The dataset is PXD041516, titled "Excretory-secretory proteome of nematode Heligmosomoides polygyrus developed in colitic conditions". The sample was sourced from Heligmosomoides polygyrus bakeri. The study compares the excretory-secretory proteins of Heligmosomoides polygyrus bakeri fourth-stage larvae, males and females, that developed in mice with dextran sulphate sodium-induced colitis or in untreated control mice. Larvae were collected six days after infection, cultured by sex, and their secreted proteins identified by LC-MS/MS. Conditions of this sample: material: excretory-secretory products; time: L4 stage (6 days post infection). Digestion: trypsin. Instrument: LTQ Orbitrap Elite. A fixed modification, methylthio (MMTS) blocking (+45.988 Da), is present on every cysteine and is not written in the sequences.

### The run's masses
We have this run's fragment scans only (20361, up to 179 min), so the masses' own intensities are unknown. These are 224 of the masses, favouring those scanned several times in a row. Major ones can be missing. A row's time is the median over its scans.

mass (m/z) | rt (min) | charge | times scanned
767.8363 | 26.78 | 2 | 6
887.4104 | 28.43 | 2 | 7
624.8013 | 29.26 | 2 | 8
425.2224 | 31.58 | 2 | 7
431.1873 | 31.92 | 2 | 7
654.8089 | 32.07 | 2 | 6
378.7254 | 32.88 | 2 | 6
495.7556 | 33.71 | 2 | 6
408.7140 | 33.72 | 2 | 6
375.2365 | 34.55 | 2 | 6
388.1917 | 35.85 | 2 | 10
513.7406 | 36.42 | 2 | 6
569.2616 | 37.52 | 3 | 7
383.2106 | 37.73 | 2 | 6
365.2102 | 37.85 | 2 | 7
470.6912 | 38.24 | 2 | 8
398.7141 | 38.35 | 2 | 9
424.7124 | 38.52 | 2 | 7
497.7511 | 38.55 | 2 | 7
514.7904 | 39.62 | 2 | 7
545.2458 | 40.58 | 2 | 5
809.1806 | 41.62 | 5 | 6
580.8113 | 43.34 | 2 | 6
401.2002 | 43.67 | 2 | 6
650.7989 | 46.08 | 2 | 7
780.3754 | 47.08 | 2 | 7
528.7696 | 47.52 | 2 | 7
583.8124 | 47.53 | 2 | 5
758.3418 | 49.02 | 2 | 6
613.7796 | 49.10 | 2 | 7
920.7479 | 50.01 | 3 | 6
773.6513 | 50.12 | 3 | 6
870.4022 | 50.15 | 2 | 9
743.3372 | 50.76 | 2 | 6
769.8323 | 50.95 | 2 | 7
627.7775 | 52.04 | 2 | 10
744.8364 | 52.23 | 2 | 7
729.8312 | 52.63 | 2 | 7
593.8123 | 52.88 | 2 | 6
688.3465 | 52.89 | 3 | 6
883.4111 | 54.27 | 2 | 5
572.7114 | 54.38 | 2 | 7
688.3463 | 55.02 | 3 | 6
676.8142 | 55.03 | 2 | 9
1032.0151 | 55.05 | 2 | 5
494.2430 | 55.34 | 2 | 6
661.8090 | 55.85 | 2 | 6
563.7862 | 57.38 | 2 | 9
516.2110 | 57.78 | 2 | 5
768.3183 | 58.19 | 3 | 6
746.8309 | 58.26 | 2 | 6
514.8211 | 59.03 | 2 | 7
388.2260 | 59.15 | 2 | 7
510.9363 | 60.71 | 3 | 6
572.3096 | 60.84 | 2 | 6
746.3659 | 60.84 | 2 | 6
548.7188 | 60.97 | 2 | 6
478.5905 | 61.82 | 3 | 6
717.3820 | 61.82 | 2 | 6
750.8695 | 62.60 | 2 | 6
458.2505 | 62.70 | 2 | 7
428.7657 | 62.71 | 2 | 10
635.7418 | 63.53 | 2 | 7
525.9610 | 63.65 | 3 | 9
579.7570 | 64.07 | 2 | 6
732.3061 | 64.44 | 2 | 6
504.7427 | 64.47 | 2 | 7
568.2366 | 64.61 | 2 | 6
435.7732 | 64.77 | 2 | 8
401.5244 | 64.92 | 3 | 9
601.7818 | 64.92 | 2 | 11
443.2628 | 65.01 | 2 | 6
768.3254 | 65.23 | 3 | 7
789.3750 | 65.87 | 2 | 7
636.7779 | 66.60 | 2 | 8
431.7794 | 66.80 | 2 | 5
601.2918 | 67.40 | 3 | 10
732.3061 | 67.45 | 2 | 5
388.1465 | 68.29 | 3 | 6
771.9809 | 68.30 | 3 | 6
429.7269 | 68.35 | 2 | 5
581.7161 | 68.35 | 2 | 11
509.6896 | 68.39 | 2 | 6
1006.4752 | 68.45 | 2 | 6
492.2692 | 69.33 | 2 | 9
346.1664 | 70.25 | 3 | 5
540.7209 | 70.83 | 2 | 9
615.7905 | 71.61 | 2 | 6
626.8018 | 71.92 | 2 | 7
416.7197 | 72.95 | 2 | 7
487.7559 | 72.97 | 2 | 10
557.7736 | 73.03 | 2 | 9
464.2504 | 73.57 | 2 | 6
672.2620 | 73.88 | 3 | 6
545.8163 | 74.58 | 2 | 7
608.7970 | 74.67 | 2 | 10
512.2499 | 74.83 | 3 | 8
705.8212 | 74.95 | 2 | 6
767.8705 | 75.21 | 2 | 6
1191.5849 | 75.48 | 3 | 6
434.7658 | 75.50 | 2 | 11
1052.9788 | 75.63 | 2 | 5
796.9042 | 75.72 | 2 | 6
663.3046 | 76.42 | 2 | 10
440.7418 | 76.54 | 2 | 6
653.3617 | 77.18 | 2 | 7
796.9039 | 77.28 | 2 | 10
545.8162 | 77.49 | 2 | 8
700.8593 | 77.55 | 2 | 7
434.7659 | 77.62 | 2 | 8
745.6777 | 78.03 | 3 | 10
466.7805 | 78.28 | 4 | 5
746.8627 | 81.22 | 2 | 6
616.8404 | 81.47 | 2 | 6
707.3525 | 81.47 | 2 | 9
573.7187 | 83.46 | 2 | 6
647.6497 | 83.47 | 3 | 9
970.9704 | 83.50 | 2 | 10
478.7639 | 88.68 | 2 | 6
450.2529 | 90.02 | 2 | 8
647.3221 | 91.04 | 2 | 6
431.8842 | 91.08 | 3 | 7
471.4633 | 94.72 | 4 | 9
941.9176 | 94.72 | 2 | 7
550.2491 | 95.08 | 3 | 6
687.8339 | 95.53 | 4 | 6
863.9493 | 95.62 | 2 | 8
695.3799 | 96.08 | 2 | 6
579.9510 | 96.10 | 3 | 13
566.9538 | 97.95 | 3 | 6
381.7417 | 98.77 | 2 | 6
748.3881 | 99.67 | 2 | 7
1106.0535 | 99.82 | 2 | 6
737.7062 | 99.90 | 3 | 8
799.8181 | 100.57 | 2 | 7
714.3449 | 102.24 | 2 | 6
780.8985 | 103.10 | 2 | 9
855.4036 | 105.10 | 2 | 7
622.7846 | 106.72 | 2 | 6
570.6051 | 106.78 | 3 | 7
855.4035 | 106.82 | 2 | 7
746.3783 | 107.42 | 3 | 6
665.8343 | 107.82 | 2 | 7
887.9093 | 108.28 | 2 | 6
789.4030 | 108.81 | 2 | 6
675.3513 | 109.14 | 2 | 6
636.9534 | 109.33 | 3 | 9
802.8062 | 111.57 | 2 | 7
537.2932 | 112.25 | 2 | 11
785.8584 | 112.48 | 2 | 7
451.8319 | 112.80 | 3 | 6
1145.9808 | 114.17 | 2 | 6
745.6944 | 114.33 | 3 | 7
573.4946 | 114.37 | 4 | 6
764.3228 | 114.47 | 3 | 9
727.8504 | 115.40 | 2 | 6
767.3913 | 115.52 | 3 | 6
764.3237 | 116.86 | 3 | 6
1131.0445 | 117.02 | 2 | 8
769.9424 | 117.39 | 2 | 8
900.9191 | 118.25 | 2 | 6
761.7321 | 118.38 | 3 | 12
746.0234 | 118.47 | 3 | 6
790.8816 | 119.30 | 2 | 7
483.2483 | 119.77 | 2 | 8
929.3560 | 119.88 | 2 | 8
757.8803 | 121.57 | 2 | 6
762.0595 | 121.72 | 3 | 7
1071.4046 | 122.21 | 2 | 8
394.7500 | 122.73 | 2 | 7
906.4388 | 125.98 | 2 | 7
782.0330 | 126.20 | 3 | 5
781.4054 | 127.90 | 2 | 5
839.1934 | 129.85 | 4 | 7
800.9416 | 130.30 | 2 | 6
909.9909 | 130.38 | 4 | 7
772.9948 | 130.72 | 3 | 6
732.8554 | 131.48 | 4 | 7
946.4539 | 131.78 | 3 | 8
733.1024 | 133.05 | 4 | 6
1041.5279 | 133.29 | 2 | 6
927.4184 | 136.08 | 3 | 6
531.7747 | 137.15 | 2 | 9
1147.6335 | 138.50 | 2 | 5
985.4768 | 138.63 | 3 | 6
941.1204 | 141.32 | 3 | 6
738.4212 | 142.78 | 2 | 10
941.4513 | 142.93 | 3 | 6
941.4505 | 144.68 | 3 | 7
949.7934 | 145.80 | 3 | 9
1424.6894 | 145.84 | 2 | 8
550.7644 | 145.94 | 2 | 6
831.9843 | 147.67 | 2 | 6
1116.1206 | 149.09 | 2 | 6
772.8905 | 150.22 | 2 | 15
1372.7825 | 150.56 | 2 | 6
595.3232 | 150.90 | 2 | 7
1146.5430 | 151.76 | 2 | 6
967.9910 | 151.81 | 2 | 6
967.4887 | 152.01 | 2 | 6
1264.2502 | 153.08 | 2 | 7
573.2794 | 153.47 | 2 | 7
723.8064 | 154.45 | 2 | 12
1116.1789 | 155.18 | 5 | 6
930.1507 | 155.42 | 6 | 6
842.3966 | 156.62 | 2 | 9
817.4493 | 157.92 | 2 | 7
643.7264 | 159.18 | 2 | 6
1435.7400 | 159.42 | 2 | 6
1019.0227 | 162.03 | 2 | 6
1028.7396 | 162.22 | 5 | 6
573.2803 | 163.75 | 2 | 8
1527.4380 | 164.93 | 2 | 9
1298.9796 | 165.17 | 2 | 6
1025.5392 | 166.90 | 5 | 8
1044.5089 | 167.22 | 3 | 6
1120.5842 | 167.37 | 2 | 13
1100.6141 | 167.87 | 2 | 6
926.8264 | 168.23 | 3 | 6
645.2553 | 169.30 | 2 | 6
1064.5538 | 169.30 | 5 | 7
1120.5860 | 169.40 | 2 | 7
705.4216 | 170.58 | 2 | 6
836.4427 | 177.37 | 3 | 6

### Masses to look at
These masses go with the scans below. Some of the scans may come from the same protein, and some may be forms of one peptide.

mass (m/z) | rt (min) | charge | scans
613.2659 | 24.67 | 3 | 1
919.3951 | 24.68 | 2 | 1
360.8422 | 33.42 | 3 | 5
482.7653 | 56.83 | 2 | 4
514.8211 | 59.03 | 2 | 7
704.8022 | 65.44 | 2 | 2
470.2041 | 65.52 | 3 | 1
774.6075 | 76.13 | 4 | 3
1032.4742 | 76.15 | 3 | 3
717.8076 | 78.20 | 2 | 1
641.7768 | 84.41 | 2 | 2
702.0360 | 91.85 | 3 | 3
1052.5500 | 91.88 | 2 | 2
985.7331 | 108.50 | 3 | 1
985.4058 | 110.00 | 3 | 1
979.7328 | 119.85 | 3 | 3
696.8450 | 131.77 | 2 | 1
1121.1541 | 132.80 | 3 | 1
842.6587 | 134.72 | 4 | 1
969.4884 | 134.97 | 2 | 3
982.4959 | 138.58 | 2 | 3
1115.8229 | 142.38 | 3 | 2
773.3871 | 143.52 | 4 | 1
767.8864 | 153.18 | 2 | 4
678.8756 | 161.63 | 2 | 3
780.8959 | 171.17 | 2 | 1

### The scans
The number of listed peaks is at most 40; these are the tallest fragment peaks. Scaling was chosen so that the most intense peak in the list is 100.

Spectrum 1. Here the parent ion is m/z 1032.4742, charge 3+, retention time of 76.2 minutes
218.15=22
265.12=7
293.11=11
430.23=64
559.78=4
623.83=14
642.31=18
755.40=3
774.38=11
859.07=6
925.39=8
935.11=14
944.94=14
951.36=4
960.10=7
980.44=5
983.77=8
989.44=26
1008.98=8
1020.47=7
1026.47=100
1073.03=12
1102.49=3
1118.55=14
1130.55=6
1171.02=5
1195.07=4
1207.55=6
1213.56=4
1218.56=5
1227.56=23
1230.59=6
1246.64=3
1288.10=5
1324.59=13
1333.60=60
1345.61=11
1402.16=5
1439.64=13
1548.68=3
Peak annotations: [(218.15, "y2 +AK"), (430.23, "y4 +PD"), (642.31, "y6 +PD"), (755.40, "y7 +I"), (1118.55, "y10 +PEH"), (559.78, "y10(2+)"), (1246.64, "y11 +K"), (623.83, "y11(2+)"), (774.38, "y13(2+) +WD"), (944.94, "y16(2+) +PED"), (1008.98, "y17(2+) +K"), (1073.03, "y18(2+) +K"), (1130.55, "y19(2+) +D"), (1195.07, "y20(2+) +E"), (1230.59, "y21(2+) +A"), (1288.10, "y22(2+) +D"), (1345.61, "y23(2+) +D"), (1402.16, "y24(2+) +I"), (935.11, "y24(3+)"), (293.11, "b2 +EY"), (951.36, "b8"), (1207.55, "b10 +KK"), (1548.68, "b13 +PED"), (925.39, "b15(2+) +WD"), (989.44, "b16(2+) +K"), (1102.49, "b18(2+) +PE"), (1171.02, "b19(2+) +H"), (1227.56, "b20(2+) +I"), (1333.60, "b22(2+) +PD"), (1439.64, "b24(2+) +PD"), (980.44, "b16-H2O(2+)"), (1218.56, "b20-H2O(2+)"), (1324.59, "b22-H2O(2+)"), (265.12, "a2"), (1026.47, "parent-H2O(3+)")]
What it could be:
1) EYIDDAEDKKPEDWDKPEHIPDPDAK (almost certain, 99%)

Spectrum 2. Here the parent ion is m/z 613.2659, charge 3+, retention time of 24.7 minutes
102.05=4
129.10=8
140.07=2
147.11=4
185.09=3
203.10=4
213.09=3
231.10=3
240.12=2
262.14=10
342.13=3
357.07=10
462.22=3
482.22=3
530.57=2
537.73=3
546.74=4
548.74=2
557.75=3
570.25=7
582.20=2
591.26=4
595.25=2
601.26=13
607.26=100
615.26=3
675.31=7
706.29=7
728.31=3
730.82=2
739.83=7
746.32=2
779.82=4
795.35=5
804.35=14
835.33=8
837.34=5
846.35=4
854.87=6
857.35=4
Peak annotations: [(147.11, "y1 +K"), (262.14, "y2 +D"), (462.22, "y4 +AE"), (591.26, "y5 +E"), (706.29, "y6 +D"), (835.33, "y7 +E"), (482.22, "y8(2+) +K"), (546.74, "y9(2+) +E"), (675.31, "y11(2+) +KE"), (739.83, "y12(2+) +E"), (804.35, "y13(2+) +E"), (854.87, "y14(2+) +T"), (570.25, "y14(3+)"), (231.10, "b2 +ET"), (746.32, "b6"), (846.35, "b14(2+)"), (129.10, "y1-H2O"), (537.73, "y9-H2O(2+)"), (730.82, "y12-H2O(2+)"), (795.35, "y13-H2O(2+)"), (213.09, "b2-H2O"), (342.13, "b3-H2O"), (728.31, "b6-H2O"), (857.35, "b7-H2O"), (557.75, "b9-H2O(2+)"), (615.26, "b10-H2O(2+)"), (779.82, "b13-H2O(2+)"), (837.34, "b14-H2O(2+)"), (102.05, "a1"), (203.10, "a2"), (607.26, "parent-H2O(3+)")]
What it could be:
1) ETEEKEEKEDEAEDK (almost certain, 99%)

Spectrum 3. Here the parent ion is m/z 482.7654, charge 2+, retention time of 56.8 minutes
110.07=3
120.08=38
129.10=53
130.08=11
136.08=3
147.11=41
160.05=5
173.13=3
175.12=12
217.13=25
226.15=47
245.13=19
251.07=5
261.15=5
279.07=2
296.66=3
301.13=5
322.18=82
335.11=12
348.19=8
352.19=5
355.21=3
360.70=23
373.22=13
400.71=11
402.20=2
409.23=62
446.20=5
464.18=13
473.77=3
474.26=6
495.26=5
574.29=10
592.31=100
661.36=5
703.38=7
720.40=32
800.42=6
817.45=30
Peak annotations: [(147.11, "y1 +K"), (261.15, "y2 +N"), (348.19, "y3 +S"), (495.26, "y4 +F"), (592.31, "y5 +P"), (296.66, "y5(2+)"), (720.40, "y6 +K"), (360.70, "y6(2+)"), (817.45, "y7 +P"), (409.23, "y7(2+)"), (245.13, "b2 +FP"), (373.22, "b3 +K"), (129.10, "y1-H2O"), (574.29, "y5-H2O"), (703.38, "y6-NH3"), (352.19, "y6-NH3(2+)"), (355.21, "b3-H2O"), (400.71, "b7-H2O(2+)"), (474.26, "parent-NH3(2+)"), (226.15, "int. PK"), (446.20, "int. PFSN"), (120.08, "Imm-F")]
What it could be:
1) FPKPFSNK (almost certain, 99%)

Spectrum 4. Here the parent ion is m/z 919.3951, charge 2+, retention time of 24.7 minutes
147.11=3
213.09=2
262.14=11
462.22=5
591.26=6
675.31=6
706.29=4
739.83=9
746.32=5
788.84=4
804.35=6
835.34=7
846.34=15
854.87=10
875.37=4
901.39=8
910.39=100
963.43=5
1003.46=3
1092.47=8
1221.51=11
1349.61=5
The same neutral mass as scan 2, in a different charge state and at about the same time. Shared peaks include scan 2's y4, y5, y6, y7, y11(2+), y12(2+), y13(2+) and y14(2+).
Peak annotations: [(147.11, "y1 +K"), (262.14, "y2 +D"), (462.22, "y4 +AE"), (591.26, "y5 +E"), (706.29, "y6 +D"), (835.34, "y7 +E"), (963.43, "y8 +K"), (1092.47, "y9 +E"), (1221.51, "y10 +E"), (1349.61, "y11 +K"), (675.31, "y11(2+)"), (739.83, "y12(2+) +E"), (804.35, "y13(2+) +E"), (854.87, "y14(2+) +T"), (746.32, "b6"), (875.37, "b7 +E"), (1003.46, "b8 +K"), (788.84, "b13(2+)"), (846.34, "b14(2+) +D"), (213.09, "b2-H2O"), (910.39, "parent-H2O(2+)")]
What it could be:
1) ETEEKEEKEDEAEDK (almost certain, 99%)

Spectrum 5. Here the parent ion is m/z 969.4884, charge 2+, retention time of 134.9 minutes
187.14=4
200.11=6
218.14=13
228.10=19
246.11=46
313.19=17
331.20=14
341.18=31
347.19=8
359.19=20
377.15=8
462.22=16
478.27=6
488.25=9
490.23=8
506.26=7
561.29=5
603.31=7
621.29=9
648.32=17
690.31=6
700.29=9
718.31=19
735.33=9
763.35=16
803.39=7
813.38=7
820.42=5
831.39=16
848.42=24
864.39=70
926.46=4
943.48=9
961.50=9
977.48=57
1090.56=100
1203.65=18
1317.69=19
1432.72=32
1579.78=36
Peak annotations: [(347.19, "y3 +EAK"), (462.22, "y4 +D"), (561.29, "y5 +V"), (648.32, "y6 +S"), (763.35, "y7 +D"), (864.39, "y8 +T"), (977.48, "y9 +I"), (1090.56, "y10 +L"), (1203.65, "y11 +I"), (1317.69, "y12 +N"), (1432.72, "y13 +D"), (1579.78, "y14 +F"), (246.11, "b3 +SGT"), (359.19, "b4 +I"), (506.26, "b5 +F"), (621.29, "b6 +D"), (735.33, "b7 +N"), (848.42, "b8 +I"), (961.50, "b9 +L"), (228.10, "b3-H2O"), (341.18, "b4-H2O"), (488.25, "b5-H2O"), (718.31, "b7-NH3"), (831.39, "b8-NH3"), (943.48, "b9-H2O"), (331.20, "a4"), (478.27, "a5"), (820.42, "a8"), (490.23, "int. IFDN")]
What it could be:
1) SGTIFDNILITDSVDEAK (almost certain, 99%)

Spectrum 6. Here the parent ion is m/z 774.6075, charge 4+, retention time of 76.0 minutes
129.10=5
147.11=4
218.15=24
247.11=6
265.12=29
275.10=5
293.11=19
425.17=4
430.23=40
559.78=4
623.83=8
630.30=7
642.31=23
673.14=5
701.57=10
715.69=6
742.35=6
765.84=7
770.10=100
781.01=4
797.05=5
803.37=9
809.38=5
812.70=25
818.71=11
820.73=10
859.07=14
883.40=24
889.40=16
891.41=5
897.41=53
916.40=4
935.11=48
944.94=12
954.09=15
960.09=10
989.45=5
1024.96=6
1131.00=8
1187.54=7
The same neutral mass as scan 1, at another charge and at about the same time. Shared peaks include scan 1's b2, y2, y4, y6, y10(2+), y11(2+), y16(2+) and y24(3+).
Peak annotations: [(147.11, "y1 +K"), (218.15, "y2 +A"), (430.23, "y4 +PD"), (642.31, "y6 +PD"), (559.78, "y10(2+)"), (623.83, "y11(2+) +K"), (944.94, "y16(2+)"), (630.30, "y16(3+)"), (715.69, "y18(3+) +KK"), (797.05, "y20(3+) +ED"), (820.73, "y21(3+) +A"), (859.07, "y22(3+) +D"), (897.41, "y23(3+) +D"), (935.11, "y24(3+) +I"), (742.35, "y25(4+) +Y"), (293.11, "b2 +EY"), (781.01, "b19(3+)"), (818.71, "b20(3+) +I"), (889.40, "b22(3+) +PD"), (960.09, "b24(3+) +PD"), (129.10, "y1-H2O"), (275.10, "b2-H2O"), (265.12, "a2"), (770.10, "parent-H2O(4+)"), (425.17, "int. PDPD")]
What it could be:
1) EYIDDAEDKKPEDWDKPEHIPDPDAK (almost certain, 99%)

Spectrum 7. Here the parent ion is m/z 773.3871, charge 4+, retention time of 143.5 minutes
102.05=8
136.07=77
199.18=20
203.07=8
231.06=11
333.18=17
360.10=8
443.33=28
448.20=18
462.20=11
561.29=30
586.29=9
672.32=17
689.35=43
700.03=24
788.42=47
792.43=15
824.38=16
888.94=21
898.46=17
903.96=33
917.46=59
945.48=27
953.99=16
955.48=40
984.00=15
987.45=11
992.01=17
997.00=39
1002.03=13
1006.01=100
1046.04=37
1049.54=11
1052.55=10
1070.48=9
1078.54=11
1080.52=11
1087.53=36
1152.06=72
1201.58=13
Peak annotations: [(333.18, "y3 +GEK"), (448.20, "y4 +D"), (561.29, "y5 +I"), (689.35, "y6 +Q"), (788.42, "y7 +V"), (917.46, "y8 +E"), (1080.52, "y9 +Y"), (888.94, "y15(2+)"), (945.48, "y16(2+) +I"), (1002.03, "y17(2+) +L"), (1052.55, "y18(2+) +T"), (231.06, "b2 +DD"), (360.10, "b3 +E"), (824.38, "b7"), (987.45, "b8 +Y"), (1201.58, "b10 +TL"), (792.43, "b13(2+) +ILR"), (898.46, "b15(2+) +PD"), (955.48, "b16(2+) +N"), (1006.01, "b17(2+) +T"), (1087.53, "b18(2+) +Y"), (1152.06, "b19(2+) +E"), (672.32, "y6-NH3"), (1070.48, "b9-H2O"), (997.00, "b17-H2O(2+)"), (1078.54, "b18-H2O(2+)"), (203.07, "a2"), (102.05, "Imm-E"), (136.07, "Imm-Y")]
What it could be:
1) DDELTHLYTLILRPDNTYEVQIDGEK (almost certain, 99%)

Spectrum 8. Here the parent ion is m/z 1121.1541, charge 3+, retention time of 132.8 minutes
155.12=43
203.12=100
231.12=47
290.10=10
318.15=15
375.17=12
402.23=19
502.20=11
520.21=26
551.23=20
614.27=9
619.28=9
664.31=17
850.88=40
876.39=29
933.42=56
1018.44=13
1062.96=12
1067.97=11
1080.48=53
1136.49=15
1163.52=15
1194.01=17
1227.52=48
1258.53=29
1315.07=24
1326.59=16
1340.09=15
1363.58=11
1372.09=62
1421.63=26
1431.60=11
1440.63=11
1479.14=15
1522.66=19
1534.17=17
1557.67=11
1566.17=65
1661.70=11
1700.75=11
Peak annotations: [(402.23, "y4"), (551.23, "y5 +C"), (664.31, "y6 +I"), (876.39, "y8 +PD"), (933.42, "y9 +G"), (1080.48, "y10 +F"), (1227.52, "y11 +M(ox)"), (614.27, "y11(2+)"), (1326.59, "y12 +V"), (1440.63, "y13 +N"), (1700.75, "y15 +PY"), (850.88, "y15(2+)"), (1062.96, "y19(2+)"), (1136.49, "y20(2+) +F"), (1194.01, "y21(2+) +D"), (1258.53, "y22(2+) +E"), (1315.07, "y23(2+) +L"), (1372.09, "y24(2+) +N"), (1421.63, "y25(2+) +V"), (1479.14, "y26(2+) +D"), (1522.66, "y27(2+) +S"), (1566.17, "y28(2+) +S"), (231.12, "b2 +VM"), (318.15, "b3 +S"), (520.21, "b5 +SD"), (619.28, "b6 +V"), (1661.70, "b15"), (1018.44, "b18(2+) +PYN"), (1067.97, "b19(2+) +V"), (1163.52, "y11-CH4SO"), (1340.09, "y24-CH4SO(2+)"), (1363.58, "y24-NH3(2+)"), (1534.17, "y28-CH4SO(2+)"), (502.20, "b5-H2O"), (203.12, "a2"), (290.10, "int. SSD"), (375.17, "int. PYN")]
What it could be:
1) VMSSDVNLEDFHGETPYNVM(ox)FGPDICGPTK (almost certain, 99%)

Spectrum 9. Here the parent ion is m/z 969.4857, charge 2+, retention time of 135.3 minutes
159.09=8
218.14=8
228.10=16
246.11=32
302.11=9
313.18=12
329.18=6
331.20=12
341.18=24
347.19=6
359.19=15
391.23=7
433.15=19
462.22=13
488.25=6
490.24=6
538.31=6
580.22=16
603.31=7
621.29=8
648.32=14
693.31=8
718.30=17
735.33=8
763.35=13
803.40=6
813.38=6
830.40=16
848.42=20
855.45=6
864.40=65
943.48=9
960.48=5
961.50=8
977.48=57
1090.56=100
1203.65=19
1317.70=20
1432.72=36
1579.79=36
Same precursor as scan 5 and at about the same time. The peaks in common include that scan's y7, y8, y9, y10, y11, y12, y13 and y14.
Peak annotations: [(462.22, "y4"), (648.32, "y6 +SV"), (763.35, "y7 +D"), (864.40, "y8 +T"), (977.48, "y9 +I"), (1090.56, "y10 +L"), (1203.65, "y11 +I"), (1317.70, "y12 +N"), (1432.72, "y13 +D"), (1579.79, "y14 +F"), (246.11, "b3 +SGT"), (359.19, "b4 +I"), (621.29, "b6 +FD"), (735.33, "b7 +N"), (848.42, "b8 +I"), (961.50, "b9 +L"), (329.18, "y3-H2O"), (228.10, "b3-H2O"), (341.18, "b4-H2O"), (488.25, "b5-H2O"), (718.30, "b7-NH3"), (830.40, "b8-H2O"), (331.20, "a4"), (960.48, "parent-H2O(2+)")]
What it could be:
1) SGTIFDNILITDSVDEAK (almost certain, 99%)

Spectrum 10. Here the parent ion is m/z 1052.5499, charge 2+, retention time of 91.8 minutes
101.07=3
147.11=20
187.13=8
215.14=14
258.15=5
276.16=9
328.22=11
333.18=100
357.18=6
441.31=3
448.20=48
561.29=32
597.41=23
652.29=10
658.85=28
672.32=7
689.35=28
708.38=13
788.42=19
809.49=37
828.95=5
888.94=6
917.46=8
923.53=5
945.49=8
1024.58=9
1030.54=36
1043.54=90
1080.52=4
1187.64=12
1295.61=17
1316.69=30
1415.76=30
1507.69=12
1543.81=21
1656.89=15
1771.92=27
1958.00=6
Relative to scan 7, the neutral mass is about 986.43 Da lighter. Shared peaks include that scan's y4, y5, y6, y7, y8, y9, y15(2+) and y16(2+). Moved by the same mass, divided by the ion's charge: that scan's b10 to 215.14 (b2 here), b19(2+) to 658.85 (b11(2+) here).
Peak annotations: [(147.11, "y1 +K"), (276.16, "y2 +E"), (333.18, "y3 +G"), (448.20, "y4 +D"), (561.29, "y5 +I"), (689.35, "y6 +Q"), (788.42, "y7 +V"), (917.46, "y8 +E"), (1080.52, "y9 +Y"), (1295.61, "y11 +NT"), (1507.69, "y13 +PD"), (888.94, "y15(2+) +LR"), (945.49, "y16(2+) +I"), (215.14, "b2 +TL"), (328.22, "b3 +I"), (441.31, "b4 +L"), (597.41, "b5 +R"), (809.49, "b7 +PD"), (923.53, "b8 +N"), (1024.58, "b9 +T"), (1187.64, "b10 +Y"), (1316.69, "b11 +E"), (658.85, "b11(2+)"), (1415.76, "b12 +V"), (708.38, "b12(2+)"), (1543.81, "b13 +Q"), (1656.89, "b14 +I"), (828.95, "b14(2+)"), (1771.92, "b15 +D"), (1958.00, "b17 +GE"), (258.15, "y2-H2O"), (672.32, "y6-NH3"), (1043.54, "parent-H2O(2+)"), (357.18, "int. EVQ")]
What it could be:
1) TLILRPDNTYEVQIDGEK (almost certain, 99%)

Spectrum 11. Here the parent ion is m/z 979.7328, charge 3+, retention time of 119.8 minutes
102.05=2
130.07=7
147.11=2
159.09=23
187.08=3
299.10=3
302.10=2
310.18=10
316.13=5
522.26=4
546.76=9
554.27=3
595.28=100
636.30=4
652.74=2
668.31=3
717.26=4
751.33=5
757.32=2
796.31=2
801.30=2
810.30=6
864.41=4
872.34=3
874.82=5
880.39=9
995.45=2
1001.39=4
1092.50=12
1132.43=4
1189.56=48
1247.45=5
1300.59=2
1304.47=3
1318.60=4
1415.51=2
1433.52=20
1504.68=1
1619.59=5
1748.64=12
Peak annotations: [(147.11, "y1 +K"), (310.18, "y2 +Y"), (522.26, "y4 +PD"), (636.30, "y5 +N"), (751.33, "y6 +D"), (864.41, "y7 +I"), (995.45, "y8 +M"), (1092.50, "y9 +P"), (546.76, "y9(2+)"), (1189.56, "y10 +P"), (595.28, "y10(2+)"), (1318.60, "y11 +E"), (1504.68, "y12 +W"), (757.32, "b6"), (872.34, "b7 +D"), (1001.39, "b8 +E"), (1132.43, "b9 +M"), (1247.45, "b10 +D"), (1304.47, "b11 +G"), (652.74, "b11(2+)"), (1433.52, "b12 +E"), (717.26, "b12(2+)"), (1619.59, "b13 +W"), (810.30, "b13(2+)"), (1748.64, "b14 +E"), (874.82, "b14(2+)"), (1300.59, "y11-H2O"), (1415.51, "b12-H2O"), (801.30, "b13-H2O(2+)"), (302.10, "int. DGE"), (316.13, "int. EW"), (554.27, "int. PPMID"), (668.31, "int. PPMIDN"), (102.05, "Imm-E"), (159.09, "Imm-W")]
What it could be:
1) KPDDWDDEMDGEWEPPMIDNPDYK (almost certain, 99%)

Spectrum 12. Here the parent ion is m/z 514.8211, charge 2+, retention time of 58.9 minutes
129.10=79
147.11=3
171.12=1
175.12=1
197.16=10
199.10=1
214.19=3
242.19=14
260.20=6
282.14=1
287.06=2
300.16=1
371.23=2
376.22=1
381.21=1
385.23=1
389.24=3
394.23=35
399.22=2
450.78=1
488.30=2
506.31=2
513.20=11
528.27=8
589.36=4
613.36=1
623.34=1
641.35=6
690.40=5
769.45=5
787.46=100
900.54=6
Peak annotations: [(147.11, "y1 +K"), (260.20, "y2 +L"), (389.24, "y3 +E"), (787.46, "y7"), (394.23, "y7(2+)"), (242.19, "b2 +LK"), (769.45, "b7"), (385.23, "b7(2+)"), (129.10, "y1-H2O"), (371.23, "y3-H2O"), (376.22, "b7-H2O(2+)"), (214.19, "a2"), (506.31, "parent-NH3(2+)"), (399.22, "int. IVGE")]
What it could be:
1) LKIVGEELK (about even, 60%)

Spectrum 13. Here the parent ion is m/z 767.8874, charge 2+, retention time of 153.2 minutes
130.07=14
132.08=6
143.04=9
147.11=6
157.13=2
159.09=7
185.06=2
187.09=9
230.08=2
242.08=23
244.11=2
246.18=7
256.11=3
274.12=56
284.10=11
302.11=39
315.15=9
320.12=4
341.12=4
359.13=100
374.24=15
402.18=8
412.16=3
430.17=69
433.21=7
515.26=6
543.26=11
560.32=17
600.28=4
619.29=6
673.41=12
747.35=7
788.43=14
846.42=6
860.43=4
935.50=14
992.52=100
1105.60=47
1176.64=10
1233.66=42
Peak annotations: [(147.11, "y1 +K"), (246.18, "y2 +V"), (374.24, "y3 +Q"), (560.32, "y4 +W"), (673.41, "y5 +L"), (788.43, "y6 +D"), (935.50, "y7 +F"), (992.52, "y8 +G"), (1105.60, "y9 +I"), (1176.64, "y10 +A"), (1233.66, "y11 +G"), (302.11, "b2 +DW"), (359.13, "b3 +G"), (430.17, "b4 +A"), (543.26, "b5 +I"), (600.28, "b6 +G"), (747.35, "b7 +F"), (284.10, "b2-H2O"), (341.12, "b3-H2O"), (412.16, "b4-H2O"), (274.12, "a2"), (402.18, "a4"), (515.26, "a5"), (315.15, "int. WQ"), (320.12, "int. GFD"), (433.21, "int. IGFD"), (159.09, "Imm-W")]
What it could be:
1) DWGAIGFDLWQVK (almost certain, 99%)

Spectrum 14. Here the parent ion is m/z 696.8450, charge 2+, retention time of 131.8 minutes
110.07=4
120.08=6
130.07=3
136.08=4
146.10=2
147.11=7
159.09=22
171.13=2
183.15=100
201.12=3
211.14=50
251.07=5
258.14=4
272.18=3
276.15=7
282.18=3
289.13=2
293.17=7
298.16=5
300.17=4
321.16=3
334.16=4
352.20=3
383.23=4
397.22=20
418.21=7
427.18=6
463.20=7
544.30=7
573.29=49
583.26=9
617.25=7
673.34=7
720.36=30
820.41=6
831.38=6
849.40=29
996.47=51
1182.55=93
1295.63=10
Peak annotations: [(147.11, "y1 +K"), (276.15, "y2 +E"), (573.29, "y5 +PAE"), (720.36, "y6 +F"), (849.40, "y7 +E"), (996.47, "y8 +F"), (1182.55, "y9 +W"), (1295.63, "y10 +I"), (211.14, "b2 +PI"), (397.22, "b3 +W"), (544.30, "b4 +F"), (673.34, "b5 +E"), (820.41, "b6 +F"), (258.14, "y2-H2O"), (831.38, "y7-H2O"), (583.26, "y9-NH3(2+)"), (183.15, "a2"), (272.18, "int. IW-CO"), (300.17, "int. IW"), (427.18, "int. PAEE"), (463.20, "int. WFE"), (120.08, "Imm-F"), (159.09, "Imm-W")]
What it could be:
1) PIWFEFPAEEK (almost certain, 99%)

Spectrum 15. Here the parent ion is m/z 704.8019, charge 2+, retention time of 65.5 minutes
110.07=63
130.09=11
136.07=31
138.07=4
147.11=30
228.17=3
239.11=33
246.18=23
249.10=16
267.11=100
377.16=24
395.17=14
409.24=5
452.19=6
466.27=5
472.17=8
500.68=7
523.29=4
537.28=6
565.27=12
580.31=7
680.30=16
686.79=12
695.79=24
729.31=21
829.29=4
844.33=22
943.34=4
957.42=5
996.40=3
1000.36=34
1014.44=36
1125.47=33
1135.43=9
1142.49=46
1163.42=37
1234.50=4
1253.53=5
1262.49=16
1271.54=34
Peak annotations: [(147.11, "y1 +K"), (246.18, "y2 +V"), (409.24, "y3 +Y"), (466.27, "y4 +G"), (523.29, "y5 +G"), (580.31, "y6 +G"), (729.31, "y7 +C"), (844.33, "y8 +D"), (957.42, "y9 +I"), (1014.44, "y10 +G"), (1142.49, "y11 +Q"), (1271.54, "y12 +E"), (267.11, "b2 +HE"), (395.17, "b3 +Q"), (452.19, "b4 +G"), (565.27, "b5 +I"), (680.30, "b6 +D"), (829.29, "b7 +C"), (943.34, "b9 +GG"), (472.17, "b9(2+)"), (1000.36, "b10 +G"), (500.68, "b10(2+)"), (1163.42, "b11 +Y"), (1262.49, "b12 +V"), (130.09, "y1-NH3"), (1125.47, "y11-NH3"), (1253.53, "y12-H2O"), (249.10, "b2-H2O"), (377.16, "b3-H2O"), (239.11, "a2"), (537.28, "a5"), (1135.43, "a11"), (1234.50, "a12"), (695.79, "parent-H2O(2+)"), (110.07, "Imm-H"), (136.07, "Imm-Y")]
What it could be:
1) HEQGIDCGGGYVK (almost certain, 99%)

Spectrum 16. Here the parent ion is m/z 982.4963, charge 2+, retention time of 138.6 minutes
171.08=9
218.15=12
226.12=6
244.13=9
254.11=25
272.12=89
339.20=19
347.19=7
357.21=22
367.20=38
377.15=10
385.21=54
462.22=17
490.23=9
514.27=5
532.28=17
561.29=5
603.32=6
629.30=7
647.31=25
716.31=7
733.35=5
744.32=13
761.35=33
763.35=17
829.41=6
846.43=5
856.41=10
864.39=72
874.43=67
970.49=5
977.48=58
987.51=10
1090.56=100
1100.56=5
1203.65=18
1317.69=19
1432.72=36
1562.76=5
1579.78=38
Compared with scan 5, the neutral mass is about 26.02 Da heavier. Recurring here: scan 5's y7, y8, y9, y10, y11, y12, y13 and y14. Moved by the same mass: scan 5's b3 to 272.12, b4 to 385.21, b5 to 532.28, b6 to 647.31, b7 to 761.35.
Peak annotations: [(218.15, "y2 +AK"), (347.19, "y3 +E"), (462.22, "y4 +D"), (561.29, "y5 +V"), (763.35, "y7 +DS"), (864.39, "y8 +T"), (977.48, "y9 +I"), (1090.56, "y10 +L"), (1203.65, "y11 +I"), (1317.69, "y12 +N"), (1432.72, "y13 +D"), (1579.78, "y14 +F"), (171.08, "b2 +(+26)-SG"), (272.12, "b3 +T"), (385.21, "b4 +I"), (532.28, "b5 +F"), (647.31, "b6 +D"), (761.35, "b7 +N"), (874.43, "b8 +I"), (987.51, "b9 +L"), (1562.76, "y14-NH3"), (254.11, "b3-H2O"), (367.20, "b4-H2O"), (514.27, "b5-H2O"), (629.30, "b6-H2O"), (744.32, "b7-NH3"), (856.41, "b8-H2O"), (970.49, "b9-NH3"), (244.13, "a3"), (357.21, "a4"), (733.35, "a7"), (846.43, "a8"), (377.15, "int. FDN"), (490.23, "int. IFDN")]
What it could be:
1) (+26)-SGTIFDNILITDSVDEAK (more likely than not, 75%)

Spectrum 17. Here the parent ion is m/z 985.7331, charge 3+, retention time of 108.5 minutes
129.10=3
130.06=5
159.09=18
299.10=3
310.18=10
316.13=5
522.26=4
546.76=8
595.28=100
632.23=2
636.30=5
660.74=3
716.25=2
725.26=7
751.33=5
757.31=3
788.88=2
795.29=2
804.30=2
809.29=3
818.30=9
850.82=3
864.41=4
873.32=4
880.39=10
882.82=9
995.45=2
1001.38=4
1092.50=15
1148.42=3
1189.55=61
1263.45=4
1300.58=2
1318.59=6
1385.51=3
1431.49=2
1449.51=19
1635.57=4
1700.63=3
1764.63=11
Peak annotations: [(310.18, "y2 +YK"), (522.26, "y4 +PD"), (636.30, "y5 +N"), (751.33, "y6 +D"), (864.41, "y7 +I"), (995.45, "y8 +M"), (1092.50, "y9 +P"), (546.76, "y9(2+)"), (1189.55, "y10 +P"), (595.28, "y10(2+)"), (1318.59, "y11 +E"), (757.31, "b6"), (1001.38, "b8 +DE"), (1148.42, "b9 +M(ox)"), (1263.45, "b10 +D"), (632.23, "b10(2+)"), (660.74, "b11(2+) +G"), (1449.51, "b12 +E"), (725.26, "b12(2+)"), (818.30, "b13(2+) +W"), (1764.63, "b14 +E"), (882.82, "b14(2+)"), (129.10, "y1-H2O"), (1300.58, "y11-H2O"), (1385.51, "b12-CH4SO"), (1431.49, "b12-H2O"), (716.25, "b12-H2O(2+)"), (809.29, "b13-H2O(2+)"), (1700.63, "b14-CH4SO"), (316.13, "int. EW"), (159.09, "Imm-W")]
What it could be:
1) KPDDWDDEM(ox)DGEWEPPMIDNPDYK picked at isotope +2 (almost certain, 99%)

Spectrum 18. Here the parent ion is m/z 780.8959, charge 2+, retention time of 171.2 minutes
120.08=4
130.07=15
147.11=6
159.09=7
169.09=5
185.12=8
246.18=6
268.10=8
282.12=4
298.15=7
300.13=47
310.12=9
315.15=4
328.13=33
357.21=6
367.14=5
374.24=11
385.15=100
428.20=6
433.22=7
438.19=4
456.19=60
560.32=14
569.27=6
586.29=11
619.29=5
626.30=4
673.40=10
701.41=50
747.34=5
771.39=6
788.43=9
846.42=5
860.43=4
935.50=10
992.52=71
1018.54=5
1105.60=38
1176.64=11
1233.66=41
Compared with scan 13, the neutral mass is about 26.02 Da heavier. Recurring here: scan 13's y4, y5, y6, y7, y8, y9, y10 and y11. Moved by the same mass: scan 13's b2 to 328.13, b3 to 385.15, b4 to 456.19, b5 to 569.27, b6 to 626.30.
Peak annotations: [(147.11, "y1 +K"), (246.18, "y2 +V"), (374.24, "y3 +Q"), (560.32, "y4 +W"), (673.40, "y5 +L"), (788.43, "y6 +D"), (935.50, "y7 +F"), (992.52, "y8 +G"), (1105.60, "y9 +I"), (1176.64, "y10 +A"), (1233.66, "y11 +G"), (328.13, "b2 +(+26)-DW"), (385.15, "b3 +G"), (456.19, "b4 +A"), (569.27, "b5 +I"), (626.30, "b6 +G"), (367.14, "b3-H2O"), (300.13, "a2"), (428.20, "a4"), (315.15, "int. WQ"), (120.08, "Imm-F"), (159.09, "Imm-W")]
What it could be:
1) (+26)-DWGAIGFDLWQVK (highly likely, 85%)

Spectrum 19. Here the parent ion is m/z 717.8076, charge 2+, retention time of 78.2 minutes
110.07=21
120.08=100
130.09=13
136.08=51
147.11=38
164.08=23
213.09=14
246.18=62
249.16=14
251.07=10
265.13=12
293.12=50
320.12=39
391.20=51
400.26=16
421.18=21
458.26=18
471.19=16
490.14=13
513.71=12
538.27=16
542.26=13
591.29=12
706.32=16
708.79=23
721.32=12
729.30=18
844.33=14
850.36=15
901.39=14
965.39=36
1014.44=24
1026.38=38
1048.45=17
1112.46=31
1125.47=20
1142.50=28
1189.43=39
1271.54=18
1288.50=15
Relative to scan 15, this peptide measures about 26.01 Da heavier. The peaks in common include scan 15's y1, y2, y7, y8, y10, y11 and y12. Shifted by that mass: that scan's b2 to 293.12, b3 to 421.18, b5 to 591.29, b6 to 706.32, b10 to 1026.38.
Peak annotations: [(147.11, "y1 +K"), (246.18, "y2 +V"), (729.30, "y7"), (844.33, "y8 +D"), (1014.44, "y10 +GI"), (1142.50, "y11 +Q"), (1271.54, "y12 +E"), (164.08, "b1 +(+26)-H"), (293.12, "b2 +E"), (421.18, "b3 +Q"), (591.29, "b5 +GI"), (706.32, "b6 +D"), (1026.38, "b10"), (1189.43, "b11 +Y"), (1288.50, "b12 +V"), (130.09, "y1-NH3"), (1125.47, "y11-NH3"), (265.13, "a2"), (110.07, "Imm-H")]
What it could be:
1) (+26)-HEQGIDCGGGYVK (more likely than not, 80%)

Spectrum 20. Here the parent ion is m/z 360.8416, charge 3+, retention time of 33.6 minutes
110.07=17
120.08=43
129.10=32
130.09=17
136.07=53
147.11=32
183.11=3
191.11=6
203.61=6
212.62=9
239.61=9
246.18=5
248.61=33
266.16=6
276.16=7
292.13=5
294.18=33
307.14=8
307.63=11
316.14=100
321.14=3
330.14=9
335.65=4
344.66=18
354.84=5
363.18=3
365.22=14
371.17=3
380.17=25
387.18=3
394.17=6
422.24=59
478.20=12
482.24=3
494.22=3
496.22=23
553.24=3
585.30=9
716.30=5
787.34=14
Peak annotations: [(294.18, "y2 +FK"), (365.22, "y3 +A"), (183.11, "y3(2+)"), (422.24, "y4 +G"), (585.30, "y5 +Y"), (266.16, "b2 +HK"), (496.22, "b4 +DD"), (248.61, "b4(2+)"), (330.14, "b5(2+) +Y"), (716.30, "b6 +G"), (787.34, "b7 +A"), (394.17, "b7(2+)"), (130.09, "y1-NH3"), (363.18, "b3-H2O"), (478.20, "b4-H2O"), (239.61, "b4-H2O(2+)"), (321.14, "b5-H2O(2+)"), (354.84, "parent-H2O(3+)"), (110.07, "Imm-H"), (120.08, "Imm-F"), (136.07, "Imm-Y")]
What it could be:
1) HKDDYGAFK (almost certain, 99%)

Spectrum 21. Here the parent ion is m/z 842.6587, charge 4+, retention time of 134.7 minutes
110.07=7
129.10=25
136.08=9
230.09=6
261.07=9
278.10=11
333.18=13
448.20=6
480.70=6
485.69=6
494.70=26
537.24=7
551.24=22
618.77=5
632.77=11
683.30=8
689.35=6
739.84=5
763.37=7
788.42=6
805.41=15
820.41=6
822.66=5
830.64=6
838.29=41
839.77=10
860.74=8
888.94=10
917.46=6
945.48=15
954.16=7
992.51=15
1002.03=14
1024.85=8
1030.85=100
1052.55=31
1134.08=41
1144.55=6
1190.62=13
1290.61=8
Relative to scan 7, the neutral mass is about 277.09 Da heavier. Shared peaks include that scan's y4, y6, y7, y8, y15(2+), y16(2+), y17(2+) and y18(2+). Shifted by that mass, divided by the ion's charge: scan 7's b17(2+) to 1144.55 (b19(2+) here), b19(2+) to 1290.61 (b21(2+) here).
Peak annotations: [(333.18, "y3 +GEK"), (448.20, "y4 +D"), (689.35, "y6 +QI"), (788.42, "y7 +V"), (917.46, "y8 +E"), (888.94, "y15(2+)"), (945.48, "y16(2+) +I"), (1002.03, "y17(2+) +L"), (1052.55, "y18(2+) +T"), (1134.08, "y19(2+) +Y"), (1190.62, "y20(2+) +L"), (839.77, "y21(3+) +H"), (954.16, "y24(3+) +ELT"), (992.51, "y25(3+) +D"), (1030.85, "y26(3+) +D"), (278.10, "b2 +CK"), (494.70, "b8(2+)"), (551.24, "b9(2+) +L"), (632.77, "b10(2+) +Y"), (683.30, "b11(2+) +T"), (739.84, "b12(2+) +L"), (1144.55, "b19(2+)"), (763.37, "b19(3+)"), (1290.61, "b21(2+) +YE"), (860.74, "b21(3+)"), (129.10, "y1-H2O"), (261.07, "b2-NH3"), (485.69, "b8-H2O(2+)"), (110.07, "Imm-H"), (136.08, "Imm-Y")]
What it could be:
1) CKDDELTHLYTLILRPDNTYEVQIDGEK (almost certain, 99%)

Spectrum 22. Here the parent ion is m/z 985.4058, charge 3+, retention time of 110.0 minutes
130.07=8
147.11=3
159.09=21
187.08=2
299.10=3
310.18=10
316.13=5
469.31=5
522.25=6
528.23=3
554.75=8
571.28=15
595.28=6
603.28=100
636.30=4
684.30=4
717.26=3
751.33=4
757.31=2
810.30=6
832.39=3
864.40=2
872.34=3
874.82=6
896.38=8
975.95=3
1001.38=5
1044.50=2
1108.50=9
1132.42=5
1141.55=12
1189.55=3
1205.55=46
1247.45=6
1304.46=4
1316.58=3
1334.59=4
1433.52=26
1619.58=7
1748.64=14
Peak annotations: [(147.11, "y1 +K"), (310.18, "y2 +Y"), (522.25, "y4 +PD"), (636.30, "y5 +N"), (751.33, "y6 +D"), (864.40, "y7 +I"), (1108.50, "y9 +PM(ox)"), (554.75, "y9(2+)"), (1205.55, "y10 +P"), (603.28, "y10(2+)"), (1334.59, "y11 +E"), (757.31, "b6"), (872.34, "b7 +D"), (1001.38, "b8 +E"), (1132.42, "b9 +M"), (1247.45, "b10 +D"), (1304.46, "b11 +G"), (1433.52, "b12 +E"), (717.26, "b12(2+)"), (1619.58, "b13 +W"), (810.30, "b13(2+)"), (1748.64, "b14 +E"), (874.82, "b14(2+)"), (1044.50, "y9-CH4SO"), (1141.55, "y10-CH4SO"), (571.28, "y10-CH4SO(2+)"), (1316.58, "y11-H2O"), (316.13, "int. EW"), (684.30, "int. PPM(ox)IDN"), (159.09, "Imm-W")]
What it could be:
1) KPDDWDDEMDGEWEPPM(ox)IDNPDYK picked at isotope +1 (more likely than not, 65%)
2) KPDDWDDEMDGEWEPP(ox)MIDNPDYK picked at isotope +1 (less likely, 20%)
The peaks do not settle the modification site.

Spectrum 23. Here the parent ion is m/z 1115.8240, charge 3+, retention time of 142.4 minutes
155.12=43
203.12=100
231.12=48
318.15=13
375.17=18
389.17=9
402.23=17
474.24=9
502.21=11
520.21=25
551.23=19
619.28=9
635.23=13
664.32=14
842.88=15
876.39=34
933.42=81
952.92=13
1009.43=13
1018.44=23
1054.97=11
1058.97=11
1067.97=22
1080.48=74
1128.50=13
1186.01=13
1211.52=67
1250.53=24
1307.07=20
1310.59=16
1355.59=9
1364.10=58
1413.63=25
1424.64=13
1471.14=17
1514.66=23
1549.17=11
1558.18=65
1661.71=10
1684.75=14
Compared with scan 8, the neutral mass is about 15.99 Da lighter. Shared peaks include scan 8's b18(2+), b19(2+), y4, y5, y6, y8, y9 and y10. Moved by the same mass, divided by the ion's charge: that scan's y11 to 1211.52, y12 to 1310.59, y13 to 1424.64, y15 to 1684.75, y15(2+) to 842.88.
Peak annotations: [(402.23, "y4"), (551.23, "y5 +C"), (664.32, "y6 +I"), (876.39, "y8 +PD"), (933.42, "y9 +G"), (1080.48, "y10 +F"), (1211.52, "y11 +M"), (1310.59, "y12 +V"), (1424.64, "y13 +N"), (1684.75, "y15 +PY"), (842.88, "y15(2+)"), (1054.97, "y19(2+)"), (1128.50, "y20(2+) +F"), (1186.01, "y21(2+) +D"), (1250.53, "y22(2+) +E"), (1307.07, "y23(2+) +L"), (1364.10, "y24(2+) +N"), (1413.63, "y25(2+) +V"), (1471.14, "y26(2+) +D"), (1514.66, "y27(2+) +S"), (1558.18, "y28(2+) +S"), (231.12, "b2 +VM"), (318.15, "b3 +S"), (520.21, "b5 +SD"), (619.28, "b6 +V"), (1661.71, "b15"), (1018.44, "b18(2+) +PYN"), (1067.97, "b19(2+) +V"), (1355.59, "y24-NH3(2+)"), (1549.17, "y28-H2O(2+)"), (1009.43, "b18-H2O(2+)"), (1058.97, "b19-H2O(2+)"), (203.12, "a2"), (375.17, "int. PYN"), (389.17, "int. SSDV"), (474.24, "int. PYNV")]
What it could be:
1) VMSSDVNLEDFHGETPYNVMFGPDICGPTK (almost certain, 99%)

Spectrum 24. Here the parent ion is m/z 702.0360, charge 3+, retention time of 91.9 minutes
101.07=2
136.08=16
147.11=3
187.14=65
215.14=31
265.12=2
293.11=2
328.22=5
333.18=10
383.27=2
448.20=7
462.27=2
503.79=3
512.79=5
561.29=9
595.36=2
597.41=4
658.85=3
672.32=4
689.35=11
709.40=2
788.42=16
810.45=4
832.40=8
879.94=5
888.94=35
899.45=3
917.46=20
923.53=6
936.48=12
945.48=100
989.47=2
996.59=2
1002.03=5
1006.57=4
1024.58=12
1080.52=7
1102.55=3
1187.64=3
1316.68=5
Same neutral mass as scan 10, in a different charge state and at about the same time. The peaks in common include that scan's y4, y5, y6, y7, y8, y9, y15(2+) and y16(2+).
Peak annotations: [(147.11, "y1 +K"), (333.18, "y3 +GE"), (448.20, "y4 +D"), (561.29, "y5 +I"), (689.35, "y6 +Q"), (788.42, "y7 +V"), (917.46, "y8 +E"), (1080.52, "y9 +Y"), (832.40, "y14(2+)"), (888.94, "y15(2+) +L"), (945.48, "y16(2+) +I"), (1002.03, "y17(2+) +L"), (215.14, "b2 +TL"), (328.22, "b3 +I"), (597.41, "b5 +LR"), (923.53, "b8 +PDN"), (462.27, "b8(2+)"), (1024.58, "b9 +T"), (512.79, "b9(2+)"), (1187.64, "b10 +Y"), (1316.68, "b11 +E"), (658.85, "b11(2+)"), (672.32, "y6-NH3"), (899.45, "y8-H2O"), (879.94, "y15-H2O(2+)"), (936.48, "y16-H2O(2+)"), (1006.57, "b9-H2O"), (503.79, "b9-H2O(2+)"), (187.14, "a2"), (996.59, "a9"), (265.12, "int. TY"), (293.11, "int. YE"), (101.07, "Imm-Q"), (136.08, "Imm-Y")]
What it could be:
1) TLILRPDNTYEVQIDGEK (almost certain, 99%)

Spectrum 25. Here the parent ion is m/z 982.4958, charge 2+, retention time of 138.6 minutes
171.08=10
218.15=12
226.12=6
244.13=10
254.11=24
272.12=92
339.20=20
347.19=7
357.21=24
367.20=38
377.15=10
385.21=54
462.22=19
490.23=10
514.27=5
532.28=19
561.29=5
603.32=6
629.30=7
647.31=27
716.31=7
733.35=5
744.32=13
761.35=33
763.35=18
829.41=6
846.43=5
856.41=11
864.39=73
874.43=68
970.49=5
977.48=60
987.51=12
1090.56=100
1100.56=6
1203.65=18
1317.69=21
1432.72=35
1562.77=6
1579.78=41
Compared with scan 5, this peptide measures about 26.01 Da heavier. Shared peaks include that scan's y7, y8, y9, y10, y11, y12, y13 and y14. Moved by the same mass: that scan's b3 to 272.12, b4 to 385.21, b5 to 532.28, b6 to 647.31, b7 to 761.35.
Peak annotations: [(218.15, "y2 +AK"), (347.19, "y3 +E"), (462.22, "y4 +D"), (561.29, "y5 +V"), (763.35, "y7 +DS"), (864.39, "y8 +T"), (977.48, "y9 +I"), (1090.56, "y10 +L"), (1203.65, "y11 +I"), (1317.69, "y12 +N"), (1432.72, "y13 +D"), (1579.78, "y14 +F"), (171.08, "b2 +(+26)-SG"), (272.12, "b3 +T"), (385.21, "b4 +I"), (532.28, "b5 +F"), (647.31, "b6 +D"), (761.35, "b7 +N"), (874.43, "b8 +I"), (987.51, "b9 +L"), (1562.77, "y14-NH3"), (254.11, "b3-H2O"), (367.20, "b4-H2O"), (514.27, "b5-H2O"), (629.30, "b6-H2O"), (744.32, "b7-NH3"), (856.41, "b8-H2O"), (970.49, "b9-NH3"), (244.13, "a3"), (357.21, "a4"), (733.35, "a7"), (490.23, "int. IFDN")]
What it could be:
1) (+26)-SGTIFDNILITDSVDEAK (more likely than not, 75%)

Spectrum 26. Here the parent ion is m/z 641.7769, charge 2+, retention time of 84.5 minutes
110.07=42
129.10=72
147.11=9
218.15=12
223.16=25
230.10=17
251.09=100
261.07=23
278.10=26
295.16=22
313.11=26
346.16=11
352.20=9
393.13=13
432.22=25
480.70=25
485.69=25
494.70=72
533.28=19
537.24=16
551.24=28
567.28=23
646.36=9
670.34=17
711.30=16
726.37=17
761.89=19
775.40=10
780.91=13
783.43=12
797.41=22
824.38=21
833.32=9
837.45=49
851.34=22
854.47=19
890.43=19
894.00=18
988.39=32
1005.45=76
Against scan 21, this peptide measures about 2085.07 Da lighter. Recurring here: scan 21's b2, b8(2+) and b9(2+).
Peak annotations: [(295.16, "y2 +LY"), (432.22, "y3 +H"), (533.28, "y4 +T"), (646.36, "y5 +L"), (775.40, "y6 +E"), (890.43, "y7 +D"), (1005.45, "y8 +D"), (567.28, "y9(2+) +K"), (278.10, "b2 +CK"), (393.13, "b3 +D"), (851.34, "b7"), (988.39, "b8 +H"), (494.70, "b8(2+)"), (551.24, "b9(2+) +L"), (261.07, "b2-NH3"), (833.32, "b7-H2O"), (485.69, "b8-H2O(2+)"), (352.20, "int. LTH"), (110.07, "Imm-H")]
What it could be:
1) CKDDELTHLY (almost certain, 99%)

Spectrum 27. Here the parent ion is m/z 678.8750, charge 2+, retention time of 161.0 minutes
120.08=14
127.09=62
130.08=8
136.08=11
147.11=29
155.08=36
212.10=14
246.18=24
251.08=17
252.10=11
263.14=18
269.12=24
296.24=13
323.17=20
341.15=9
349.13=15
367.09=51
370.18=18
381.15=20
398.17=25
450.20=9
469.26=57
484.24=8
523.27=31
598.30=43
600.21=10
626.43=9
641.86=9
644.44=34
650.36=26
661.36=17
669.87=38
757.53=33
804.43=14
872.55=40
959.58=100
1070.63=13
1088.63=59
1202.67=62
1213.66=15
Peak annotations: nothing assigned
What it could be: not identified

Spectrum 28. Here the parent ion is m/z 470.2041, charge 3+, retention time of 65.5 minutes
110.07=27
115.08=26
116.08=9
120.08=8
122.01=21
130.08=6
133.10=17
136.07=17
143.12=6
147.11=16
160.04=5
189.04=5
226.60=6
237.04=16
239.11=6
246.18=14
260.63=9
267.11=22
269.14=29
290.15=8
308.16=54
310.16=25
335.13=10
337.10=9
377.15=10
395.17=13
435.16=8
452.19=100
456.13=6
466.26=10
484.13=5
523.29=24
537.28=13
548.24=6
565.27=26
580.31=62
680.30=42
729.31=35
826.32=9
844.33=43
The same neutral mass as scan 15, at another charge and at about the same time. Recurring here: that scan's b6, y1, y2, y4, y5, y6, y7 and y8.
Peak annotations: [(147.11, "y1 +K"), (246.18, "y2 +V"), (466.26, "y4 +GY"), (523.29, "y5 +G"), (580.31, "y6 +G"), (729.31, "y7 +C"), (844.33, "y8 +D"), (267.11, "b2 +HE"), (395.17, "b3 +Q"), (452.19, "b4 +G"), (565.27, "b5 +I"), (680.30, "b6 +D"), (115.08, "y2-NH3(2+)"), (826.32, "y8-H2O"), (377.15, "b3-H2O"), (435.16, "b4-NH3"), (548.24, "b5-NH3"), (239.11, "a2"), (537.28, "a5"), (335.13, "int. GGGY"), (110.07, "Imm-H"), (136.07, "Imm-Y")]
What it could be:
1) HEQGIDCGGGYVK (almost certain, 99%)

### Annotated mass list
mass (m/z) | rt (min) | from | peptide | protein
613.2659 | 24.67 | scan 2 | ETEEKEEKEDEAEDK | crt
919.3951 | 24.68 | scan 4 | ETEEKEEKEDEAEDK | crt
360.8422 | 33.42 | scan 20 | HKDDYGAFK | crt
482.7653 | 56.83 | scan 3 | FPKPFSNK | crt
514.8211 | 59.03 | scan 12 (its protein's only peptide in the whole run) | LKIVGEELK (uncertain) | Ubiq_cyt_C_chap domain-containing protein (A0A183FS29), if the peptide is right (rests on one peptide)
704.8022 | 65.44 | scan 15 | HEQGIDCGGGYVK | crt
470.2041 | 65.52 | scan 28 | HEQGIDCGGGYVK | crt
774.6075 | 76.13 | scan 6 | EYIDDAEDKKPEDWDKPEHIPDPDAK | crt
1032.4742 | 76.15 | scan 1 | EYIDDAEDKKPEDWDKPEHIPDPDAK | crt
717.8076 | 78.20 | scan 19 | (+26)-HEQGIDCGGGYVK (uncertain) | crt, if the peptide is right
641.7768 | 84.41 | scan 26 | CKDDELTHLY | crt
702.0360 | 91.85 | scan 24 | TLILRPDNTYEVQIDGEK | crt
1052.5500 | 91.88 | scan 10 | TLILRPDNTYEVQIDGEK | crt
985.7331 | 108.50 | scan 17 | KPDDWDDEM(ox)DGEWEPPMIDNPDYK picked at isotope +2 | crt
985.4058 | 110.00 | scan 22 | KPDDWDDEMDGEWEPPM(ox)IDNPDYK picked at isotope +1 (site uncertain) | crt
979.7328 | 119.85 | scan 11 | KPDDWDDEMDGEWEPPMIDNPDYK | crt
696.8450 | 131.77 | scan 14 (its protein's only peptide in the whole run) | PIWFEFPAEEK | Uncharacterized protein (A0A3P8E2I6) (rests on one peptide)
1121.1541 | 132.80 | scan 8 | VMSSDVNLEDFHGETPYNVM(ox)FGPDICGPTK | crt
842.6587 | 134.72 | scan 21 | CKDDELTHLYTLILRPDNTYEVQIDGEK | crt
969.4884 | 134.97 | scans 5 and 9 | SGTIFDNILITDSVDEAK | crt
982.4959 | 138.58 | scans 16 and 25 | (+26)-SGTIFDNILITDSVDEAK (uncertain) | crt, if the peptide is right
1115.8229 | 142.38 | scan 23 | VMSSDVNLEDFHGETPYNVMFGPDICGPTK | crt
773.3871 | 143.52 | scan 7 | DDELTHLYTLILRPDNTYEVQIDGEK | crt
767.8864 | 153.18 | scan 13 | DWGAIGFDLWQVK | crt
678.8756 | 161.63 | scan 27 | unlabelled | -
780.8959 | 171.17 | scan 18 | (+26)-DWGAIGFDLWQVK | crt

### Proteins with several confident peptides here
- Scans 1, 2, 3, 4, 5, 6, 7, 8, 9, 10, 11, 13, 15, 17, 18, 20, 21, 22, 23, 24, 26 and 28: 13 peptides of Calreticulin (crt, Q0VJ74). These scans cover residues 38-46, 77-84, 96-138, 159-186, 219-268, 306-336 and 381-395 of its 403 residues. Scans 16, 19 and 25 may belong here too.